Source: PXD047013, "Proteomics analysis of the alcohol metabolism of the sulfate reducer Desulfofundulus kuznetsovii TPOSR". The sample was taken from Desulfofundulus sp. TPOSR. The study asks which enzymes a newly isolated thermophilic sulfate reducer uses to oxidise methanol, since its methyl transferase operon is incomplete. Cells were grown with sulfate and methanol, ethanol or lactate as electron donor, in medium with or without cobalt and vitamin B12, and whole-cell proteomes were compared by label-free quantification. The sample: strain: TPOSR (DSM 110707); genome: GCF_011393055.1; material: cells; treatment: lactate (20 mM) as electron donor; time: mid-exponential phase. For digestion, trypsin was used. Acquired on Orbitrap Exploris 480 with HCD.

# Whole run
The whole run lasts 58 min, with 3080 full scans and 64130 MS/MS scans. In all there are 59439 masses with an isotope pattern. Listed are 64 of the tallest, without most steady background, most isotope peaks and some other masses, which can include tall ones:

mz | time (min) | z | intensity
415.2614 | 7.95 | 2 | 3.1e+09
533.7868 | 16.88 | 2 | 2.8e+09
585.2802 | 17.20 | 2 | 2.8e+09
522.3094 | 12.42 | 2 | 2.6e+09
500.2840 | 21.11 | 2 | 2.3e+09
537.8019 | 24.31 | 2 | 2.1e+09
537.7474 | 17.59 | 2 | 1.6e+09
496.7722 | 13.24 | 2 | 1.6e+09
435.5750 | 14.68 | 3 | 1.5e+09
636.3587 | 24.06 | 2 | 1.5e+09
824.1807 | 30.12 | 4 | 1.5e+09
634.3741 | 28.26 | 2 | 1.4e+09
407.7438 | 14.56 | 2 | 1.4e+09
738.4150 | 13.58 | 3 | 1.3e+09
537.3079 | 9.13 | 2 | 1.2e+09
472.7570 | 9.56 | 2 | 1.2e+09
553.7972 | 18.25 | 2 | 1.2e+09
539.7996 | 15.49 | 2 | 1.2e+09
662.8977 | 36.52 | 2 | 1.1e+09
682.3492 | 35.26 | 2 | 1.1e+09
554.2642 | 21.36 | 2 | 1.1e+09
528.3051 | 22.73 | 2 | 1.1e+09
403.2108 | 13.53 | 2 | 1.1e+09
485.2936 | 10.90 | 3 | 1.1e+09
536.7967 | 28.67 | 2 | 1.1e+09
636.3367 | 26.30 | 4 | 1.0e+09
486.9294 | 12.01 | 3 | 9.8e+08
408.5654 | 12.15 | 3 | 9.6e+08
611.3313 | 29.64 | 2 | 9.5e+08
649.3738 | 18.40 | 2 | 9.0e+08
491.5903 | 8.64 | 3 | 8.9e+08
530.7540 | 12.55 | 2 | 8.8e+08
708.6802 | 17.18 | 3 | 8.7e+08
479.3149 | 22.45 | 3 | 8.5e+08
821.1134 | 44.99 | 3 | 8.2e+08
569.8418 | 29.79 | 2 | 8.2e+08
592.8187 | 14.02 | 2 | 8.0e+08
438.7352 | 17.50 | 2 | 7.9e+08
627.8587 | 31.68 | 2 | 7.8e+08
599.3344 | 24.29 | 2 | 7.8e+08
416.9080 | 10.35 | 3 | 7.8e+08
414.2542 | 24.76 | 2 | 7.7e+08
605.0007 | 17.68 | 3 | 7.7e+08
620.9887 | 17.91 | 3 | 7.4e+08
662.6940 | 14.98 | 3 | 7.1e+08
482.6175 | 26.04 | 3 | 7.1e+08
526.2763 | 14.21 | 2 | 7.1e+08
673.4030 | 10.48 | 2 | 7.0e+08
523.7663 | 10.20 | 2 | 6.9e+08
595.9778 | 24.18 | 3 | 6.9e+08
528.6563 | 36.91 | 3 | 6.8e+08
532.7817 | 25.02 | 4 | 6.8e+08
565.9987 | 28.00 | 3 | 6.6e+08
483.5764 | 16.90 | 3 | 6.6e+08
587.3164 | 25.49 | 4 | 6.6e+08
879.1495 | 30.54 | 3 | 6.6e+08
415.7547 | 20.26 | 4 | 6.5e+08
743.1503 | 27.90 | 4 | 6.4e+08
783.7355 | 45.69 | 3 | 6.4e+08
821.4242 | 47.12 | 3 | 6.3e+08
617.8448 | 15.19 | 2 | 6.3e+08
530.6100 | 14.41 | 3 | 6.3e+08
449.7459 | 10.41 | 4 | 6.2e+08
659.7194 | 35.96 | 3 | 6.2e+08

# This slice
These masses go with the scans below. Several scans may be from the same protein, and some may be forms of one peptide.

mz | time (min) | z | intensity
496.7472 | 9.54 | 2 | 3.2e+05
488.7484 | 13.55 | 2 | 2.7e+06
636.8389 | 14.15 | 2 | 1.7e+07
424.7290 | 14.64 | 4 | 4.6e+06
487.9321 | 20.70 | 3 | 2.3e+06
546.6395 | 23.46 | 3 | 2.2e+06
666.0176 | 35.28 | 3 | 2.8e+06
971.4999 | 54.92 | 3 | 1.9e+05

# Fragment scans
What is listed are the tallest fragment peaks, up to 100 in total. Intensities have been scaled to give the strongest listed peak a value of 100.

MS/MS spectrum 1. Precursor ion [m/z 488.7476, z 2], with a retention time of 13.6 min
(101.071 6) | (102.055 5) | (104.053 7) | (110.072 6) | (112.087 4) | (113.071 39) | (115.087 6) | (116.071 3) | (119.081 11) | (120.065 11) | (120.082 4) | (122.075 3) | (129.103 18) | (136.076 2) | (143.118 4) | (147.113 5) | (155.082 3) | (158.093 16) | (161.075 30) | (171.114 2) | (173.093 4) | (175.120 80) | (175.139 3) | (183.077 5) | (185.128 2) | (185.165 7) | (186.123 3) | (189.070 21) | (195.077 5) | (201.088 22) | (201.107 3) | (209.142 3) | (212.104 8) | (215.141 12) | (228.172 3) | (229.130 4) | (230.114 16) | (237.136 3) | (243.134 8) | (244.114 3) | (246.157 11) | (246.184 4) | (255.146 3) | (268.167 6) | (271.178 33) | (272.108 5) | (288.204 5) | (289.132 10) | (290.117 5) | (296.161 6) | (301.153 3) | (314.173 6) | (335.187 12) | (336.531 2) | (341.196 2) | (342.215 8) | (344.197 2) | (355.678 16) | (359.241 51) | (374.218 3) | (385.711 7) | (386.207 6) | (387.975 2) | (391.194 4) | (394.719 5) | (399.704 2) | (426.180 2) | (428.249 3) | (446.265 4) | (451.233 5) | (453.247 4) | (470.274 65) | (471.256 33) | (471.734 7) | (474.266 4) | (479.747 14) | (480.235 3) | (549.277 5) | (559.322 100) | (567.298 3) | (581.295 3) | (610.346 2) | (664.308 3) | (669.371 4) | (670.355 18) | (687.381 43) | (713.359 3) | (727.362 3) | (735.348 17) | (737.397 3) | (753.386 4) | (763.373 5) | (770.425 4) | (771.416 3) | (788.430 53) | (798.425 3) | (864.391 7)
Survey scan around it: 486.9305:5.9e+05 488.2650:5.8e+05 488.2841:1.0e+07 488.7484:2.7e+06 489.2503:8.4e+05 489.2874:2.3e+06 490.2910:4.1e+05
Likeliest peptide: GMTQAELAR
P(correct): 0.98
Source protein: Helix-turn-helix (SAMN02745219_02261, A0A1M6IBQ7, Desulfofundulus thermosubterraneus)
Fragment ions:
mz,ion
101.071,imm Q
102.055,imm E
104.053,imm M
112.087,imm R-17
158.093,y1-17
161.075,a2
173.093,internal AE-28
175.120,y1
183.077,internal AE-18
185.128,internal LA
189.070,b2
201.088,internal AE
212.104,internal TQ-18
215.141,internal EL-28
229.130,y2-17
230.114,internal TQ
243.134,internal EL
246.157,y2
272.108,b3-18
290.117,b3
296.161,internal AEL-18
301.153,internal TQA
314.173,internal AEL
335.187,y6-18(2+)
342.215,y3-17
344.197,y6(2+)
359.241,y3
385.711,y7-18(2+)
386.207,y7-17(2+)
394.719,y7(2+)
451.233,y8-18(2+)
470.274,y4-18
471.256,y4-17
479.747,parent-18(2+)
480.235,parent-17(2+)
559.322,y5
669.371,y6-18
670.355,y6-17
687.381,y6
770.425,y7-18
788.430,y7

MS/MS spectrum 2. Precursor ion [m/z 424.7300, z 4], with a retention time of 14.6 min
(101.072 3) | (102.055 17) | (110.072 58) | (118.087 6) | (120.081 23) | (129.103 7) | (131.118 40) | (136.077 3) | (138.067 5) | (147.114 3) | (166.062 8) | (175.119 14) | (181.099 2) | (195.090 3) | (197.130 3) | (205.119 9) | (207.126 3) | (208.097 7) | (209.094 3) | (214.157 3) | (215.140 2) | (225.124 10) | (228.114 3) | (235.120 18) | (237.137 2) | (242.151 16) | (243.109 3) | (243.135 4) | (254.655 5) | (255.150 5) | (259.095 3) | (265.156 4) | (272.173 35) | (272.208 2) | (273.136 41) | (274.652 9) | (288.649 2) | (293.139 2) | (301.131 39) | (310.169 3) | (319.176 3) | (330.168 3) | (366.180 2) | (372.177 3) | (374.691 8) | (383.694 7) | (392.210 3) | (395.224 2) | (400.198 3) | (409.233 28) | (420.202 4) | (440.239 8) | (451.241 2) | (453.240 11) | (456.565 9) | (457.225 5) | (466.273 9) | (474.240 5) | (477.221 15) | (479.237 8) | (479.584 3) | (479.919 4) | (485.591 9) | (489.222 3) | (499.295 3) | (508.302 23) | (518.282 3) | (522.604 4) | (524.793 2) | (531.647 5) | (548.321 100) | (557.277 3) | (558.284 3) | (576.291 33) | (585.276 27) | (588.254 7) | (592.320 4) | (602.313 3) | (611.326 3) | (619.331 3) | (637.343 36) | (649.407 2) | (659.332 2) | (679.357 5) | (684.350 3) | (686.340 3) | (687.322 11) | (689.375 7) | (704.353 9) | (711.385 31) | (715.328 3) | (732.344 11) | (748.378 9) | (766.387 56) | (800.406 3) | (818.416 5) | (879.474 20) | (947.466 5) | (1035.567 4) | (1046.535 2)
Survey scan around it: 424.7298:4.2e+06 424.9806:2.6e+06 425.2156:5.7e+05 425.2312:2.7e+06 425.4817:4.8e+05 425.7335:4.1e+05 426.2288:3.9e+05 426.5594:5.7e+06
Likeliest peptide: unidentified

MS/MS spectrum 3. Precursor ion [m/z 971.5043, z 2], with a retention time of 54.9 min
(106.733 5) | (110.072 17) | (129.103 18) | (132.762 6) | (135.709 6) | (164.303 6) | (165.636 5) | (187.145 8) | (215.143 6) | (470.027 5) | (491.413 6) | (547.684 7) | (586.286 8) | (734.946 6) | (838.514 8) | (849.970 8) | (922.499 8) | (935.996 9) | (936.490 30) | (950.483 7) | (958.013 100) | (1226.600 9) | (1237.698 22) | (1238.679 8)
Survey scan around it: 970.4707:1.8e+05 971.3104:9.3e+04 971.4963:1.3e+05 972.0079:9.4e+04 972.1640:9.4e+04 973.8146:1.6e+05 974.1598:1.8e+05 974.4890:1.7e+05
Likeliest peptide: unknown

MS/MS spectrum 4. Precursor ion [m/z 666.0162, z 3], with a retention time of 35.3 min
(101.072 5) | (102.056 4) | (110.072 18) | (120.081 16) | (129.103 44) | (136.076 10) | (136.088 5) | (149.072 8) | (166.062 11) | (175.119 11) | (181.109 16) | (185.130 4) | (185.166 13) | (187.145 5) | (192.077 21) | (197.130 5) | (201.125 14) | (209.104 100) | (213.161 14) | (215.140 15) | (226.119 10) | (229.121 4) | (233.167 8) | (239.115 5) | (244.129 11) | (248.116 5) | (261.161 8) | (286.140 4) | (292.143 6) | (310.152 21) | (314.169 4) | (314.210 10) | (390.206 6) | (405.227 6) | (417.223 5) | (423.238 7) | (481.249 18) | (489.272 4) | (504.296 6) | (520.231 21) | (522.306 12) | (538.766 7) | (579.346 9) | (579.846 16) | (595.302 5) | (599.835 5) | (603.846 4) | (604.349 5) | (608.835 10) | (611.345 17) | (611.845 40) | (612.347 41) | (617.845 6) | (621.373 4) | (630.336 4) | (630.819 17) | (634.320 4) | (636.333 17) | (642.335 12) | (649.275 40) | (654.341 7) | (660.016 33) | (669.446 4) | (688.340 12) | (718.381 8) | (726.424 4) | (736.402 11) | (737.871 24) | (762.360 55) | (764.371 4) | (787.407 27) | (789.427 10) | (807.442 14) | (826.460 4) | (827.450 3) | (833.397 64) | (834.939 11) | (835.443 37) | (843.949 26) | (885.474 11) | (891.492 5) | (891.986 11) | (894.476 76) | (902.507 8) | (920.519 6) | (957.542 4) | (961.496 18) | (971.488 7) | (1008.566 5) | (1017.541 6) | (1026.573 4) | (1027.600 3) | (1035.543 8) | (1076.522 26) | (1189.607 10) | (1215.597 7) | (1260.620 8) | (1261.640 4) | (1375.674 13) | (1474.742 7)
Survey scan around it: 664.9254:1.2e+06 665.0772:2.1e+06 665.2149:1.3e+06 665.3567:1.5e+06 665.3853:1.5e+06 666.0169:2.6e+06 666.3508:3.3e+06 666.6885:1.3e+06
Likeliest peptide: AAR[+14.0157]GGFTNATDLADYLVGR[+14.0157]
P(correct): 0.30
Other possibilities: AAR[+14.0157]GGFTNATDLAD[+14.0157]YLVGR 0.05
The peaks do not settle the modification site.
Source protein: a variant or close relative of Argininosuccinate lyase (argH, A0A1M6E606, Desulfofundulus thermosubterraneus), if the peptide is right
Fragment ions (top candidate):
mz,ion
120.081,imm F
136.076,imm Y
481.249,b10(2+)
538.766,b11(2+)
595.302,b12(2+)
604.349,y5-17
621.373,y5
630.819,b13(2+)
642.335,y18(3+)
660.016,parent-18(3+)
688.340,b14(2+)
718.381,y6-18
736.402,y6
789.427,y7-18
807.442,y7
902.507,y8-18
920.519,y8
961.496,b10
1017.541,y9-18
1035.543,y9
1076.522,b11
1189.607,b12
1260.620,b13
1375.674,b14

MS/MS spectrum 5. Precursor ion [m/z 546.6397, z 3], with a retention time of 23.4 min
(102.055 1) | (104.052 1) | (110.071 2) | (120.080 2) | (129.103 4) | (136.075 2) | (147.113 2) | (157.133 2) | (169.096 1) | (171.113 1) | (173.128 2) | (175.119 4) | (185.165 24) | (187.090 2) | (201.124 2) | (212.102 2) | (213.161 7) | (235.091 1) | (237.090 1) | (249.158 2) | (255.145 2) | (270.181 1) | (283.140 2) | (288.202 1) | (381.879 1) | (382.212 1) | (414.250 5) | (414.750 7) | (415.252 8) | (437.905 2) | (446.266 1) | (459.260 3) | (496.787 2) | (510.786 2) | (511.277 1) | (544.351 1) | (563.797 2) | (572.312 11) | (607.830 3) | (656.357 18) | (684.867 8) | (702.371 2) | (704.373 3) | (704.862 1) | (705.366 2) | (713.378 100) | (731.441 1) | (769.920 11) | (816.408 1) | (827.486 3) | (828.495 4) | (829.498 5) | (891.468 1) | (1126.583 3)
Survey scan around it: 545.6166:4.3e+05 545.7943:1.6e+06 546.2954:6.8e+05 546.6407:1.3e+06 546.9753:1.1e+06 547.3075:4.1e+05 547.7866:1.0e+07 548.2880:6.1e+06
Likeliest peptide: unidentified

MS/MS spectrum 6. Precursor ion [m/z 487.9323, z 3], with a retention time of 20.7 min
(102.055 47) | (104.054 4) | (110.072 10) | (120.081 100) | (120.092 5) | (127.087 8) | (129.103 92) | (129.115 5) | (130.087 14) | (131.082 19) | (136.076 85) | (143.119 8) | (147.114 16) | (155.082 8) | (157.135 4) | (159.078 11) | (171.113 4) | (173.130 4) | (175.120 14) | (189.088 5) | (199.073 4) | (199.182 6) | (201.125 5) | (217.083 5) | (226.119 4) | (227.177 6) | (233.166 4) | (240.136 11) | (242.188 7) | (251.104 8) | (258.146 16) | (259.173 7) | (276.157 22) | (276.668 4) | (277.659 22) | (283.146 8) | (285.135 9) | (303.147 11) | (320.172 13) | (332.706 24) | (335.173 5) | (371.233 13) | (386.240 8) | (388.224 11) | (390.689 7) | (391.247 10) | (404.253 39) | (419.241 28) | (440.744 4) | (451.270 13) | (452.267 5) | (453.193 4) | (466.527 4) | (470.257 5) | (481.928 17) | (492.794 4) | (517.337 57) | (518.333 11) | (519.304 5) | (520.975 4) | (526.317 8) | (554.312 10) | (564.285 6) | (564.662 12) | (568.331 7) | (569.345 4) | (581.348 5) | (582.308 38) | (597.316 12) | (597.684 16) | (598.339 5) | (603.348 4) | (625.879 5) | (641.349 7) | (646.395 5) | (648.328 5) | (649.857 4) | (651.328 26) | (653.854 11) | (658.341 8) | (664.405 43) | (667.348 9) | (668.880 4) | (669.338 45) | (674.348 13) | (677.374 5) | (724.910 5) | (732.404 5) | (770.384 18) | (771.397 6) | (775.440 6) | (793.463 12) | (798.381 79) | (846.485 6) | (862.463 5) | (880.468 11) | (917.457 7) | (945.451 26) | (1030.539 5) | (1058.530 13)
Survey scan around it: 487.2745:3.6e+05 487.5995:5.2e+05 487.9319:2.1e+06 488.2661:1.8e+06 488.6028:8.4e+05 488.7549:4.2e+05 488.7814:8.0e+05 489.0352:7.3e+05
Likeliest peptide: YRVYSEFLKEK
P(correct): 0.99
Source protein: Radical SAM core domain-containing protein (SAMN02745219_02211, A0A1M6I5S7, Desulfofundulus thermosubterraneus)
Fragment ions:
mz,ion
102.055,imm E
120.081,imm F
129.103,y1-18
129.115,imm R
130.087,y1-17
136.076,imm Y
147.114,y1
189.088,internal SE-28
199.073,internal SE-18
217.083,internal SE
242.188,internal LK
251.104,internal YS
258.146,y2-18
259.173,y4(2+)
276.157,y2
283.146,b4-17(2+)
303.147,b2-17
320.172,b2
332.706,y5(2+)
335.173,b5(2+)
371.233,internal LKE
386.240,y3-18
388.224,y6-18(2+)
390.689,b6-18(2+)
391.247,a3
404.253,y3
419.241,b3
440.744,y7(2+)
481.928,parent-18(3+)
517.337,y4
554.312,a4
582.308,b4
641.349,y10-17(2+)
646.395,y5-18
649.857,y10(2+)
651.328,b5-18
658.341,b10(2+)
664.405,y5
669.338,b5
770.384,a6
775.440,y6-18
798.381,b6
862.463,y7-18
917.457,a7
945.451,b7
1030.539,a8
1058.530,b8

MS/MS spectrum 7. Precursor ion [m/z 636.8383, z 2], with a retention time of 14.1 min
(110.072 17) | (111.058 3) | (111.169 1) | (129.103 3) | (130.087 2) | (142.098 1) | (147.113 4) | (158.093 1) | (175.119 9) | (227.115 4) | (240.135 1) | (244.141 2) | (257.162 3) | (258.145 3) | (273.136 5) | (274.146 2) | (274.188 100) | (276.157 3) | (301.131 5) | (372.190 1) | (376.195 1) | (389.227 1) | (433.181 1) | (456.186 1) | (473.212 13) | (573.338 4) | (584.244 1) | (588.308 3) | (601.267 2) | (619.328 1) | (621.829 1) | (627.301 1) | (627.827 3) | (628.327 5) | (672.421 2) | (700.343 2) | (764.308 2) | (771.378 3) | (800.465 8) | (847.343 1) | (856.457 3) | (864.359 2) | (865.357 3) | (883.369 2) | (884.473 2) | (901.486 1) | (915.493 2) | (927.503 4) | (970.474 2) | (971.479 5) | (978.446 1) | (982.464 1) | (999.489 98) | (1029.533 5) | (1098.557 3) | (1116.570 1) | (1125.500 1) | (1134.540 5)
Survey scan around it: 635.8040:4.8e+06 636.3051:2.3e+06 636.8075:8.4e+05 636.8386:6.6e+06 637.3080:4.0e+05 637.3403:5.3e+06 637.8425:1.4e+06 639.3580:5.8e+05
Likeliest peptide: SRNDQVALDVR
P(correct): 0.99
Source protein: Argininosuccinate lyase (argH, A0A1M6E606, Desulfofundulus thermosubterraneus)
Fragment ions:
mz,ion
158.093,y1-17
175.119,y1
227.115,b2-17
244.141,b2
257.162,y2-17
274.188,y2
372.190,y3-17
456.186,b4-17
473.212,b4
573.338,y5
584.244,b5-17
601.267,b5
628.327,parent-17(2+)
700.343,b6
771.378,b7
800.465,y7
915.493,y8
982.464,b9-17
999.489,b9
1029.533,y9
1098.557,b10

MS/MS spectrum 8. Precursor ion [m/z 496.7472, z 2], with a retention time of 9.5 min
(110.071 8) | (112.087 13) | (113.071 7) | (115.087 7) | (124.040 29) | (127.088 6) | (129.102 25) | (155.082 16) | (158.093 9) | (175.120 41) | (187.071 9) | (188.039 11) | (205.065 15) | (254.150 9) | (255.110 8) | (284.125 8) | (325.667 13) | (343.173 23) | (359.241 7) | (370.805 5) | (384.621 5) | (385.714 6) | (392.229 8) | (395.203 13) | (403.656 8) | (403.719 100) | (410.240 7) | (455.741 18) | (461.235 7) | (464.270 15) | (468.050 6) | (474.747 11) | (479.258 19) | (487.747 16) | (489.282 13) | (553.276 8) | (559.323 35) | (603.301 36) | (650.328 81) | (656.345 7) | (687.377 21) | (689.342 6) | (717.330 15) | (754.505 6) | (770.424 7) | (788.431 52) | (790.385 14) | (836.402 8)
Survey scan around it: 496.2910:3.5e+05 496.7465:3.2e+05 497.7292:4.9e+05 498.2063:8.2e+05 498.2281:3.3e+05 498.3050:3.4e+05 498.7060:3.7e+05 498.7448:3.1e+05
Against scan 1, this peptide measures about 16.00 Da heavier. Shared peaks include that scan's y1, y3, y5, y6 and y7. Shifted by that mass: that scan's b2 to 205.065.
Likeliest peptide: GM[+15.9949]TQAELAR
P(correct): 0.99
Source protein: Helix-turn-helix (SAMN02745219_02261, A0A1M6IBQ7, Desulfofundulus thermosubterraneus)
Fragment ions:
mz,ion
112.087,imm R-17
158.093,y1-17
175.120,y1
205.065,b2
359.241,y3
385.714,y7-18(2+)
487.747,parent-18(2+)
559.323,y5
687.377,y6
770.424,y7-18
788.431,y7

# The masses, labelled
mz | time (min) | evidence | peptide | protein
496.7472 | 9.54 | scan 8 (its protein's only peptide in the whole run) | GM[+15.9949]TQAELAR | Helix-turn-helix (A0A1M6IBQ7) (rests on one peptide)
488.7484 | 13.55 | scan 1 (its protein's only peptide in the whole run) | GMTQAELAR | Helix-turn-helix (A0A1M6IBQ7) (rests on one peptide)
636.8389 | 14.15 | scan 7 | SRNDQVALDVR | argH
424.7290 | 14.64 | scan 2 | no label | -
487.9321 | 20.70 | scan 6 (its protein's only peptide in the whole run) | YRVYSEFLKEK | Radical SAM core domain-containing protein (A0A1M6I5S7) (rests on one peptide)
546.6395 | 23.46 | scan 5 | no label | -
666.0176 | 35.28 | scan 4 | AAR[+14.0157]GGFTNATDLADYLVGR[+14.0157] (only a guess) | a variant or close relative of argH, if the peptide is right
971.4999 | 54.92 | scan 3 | no label | -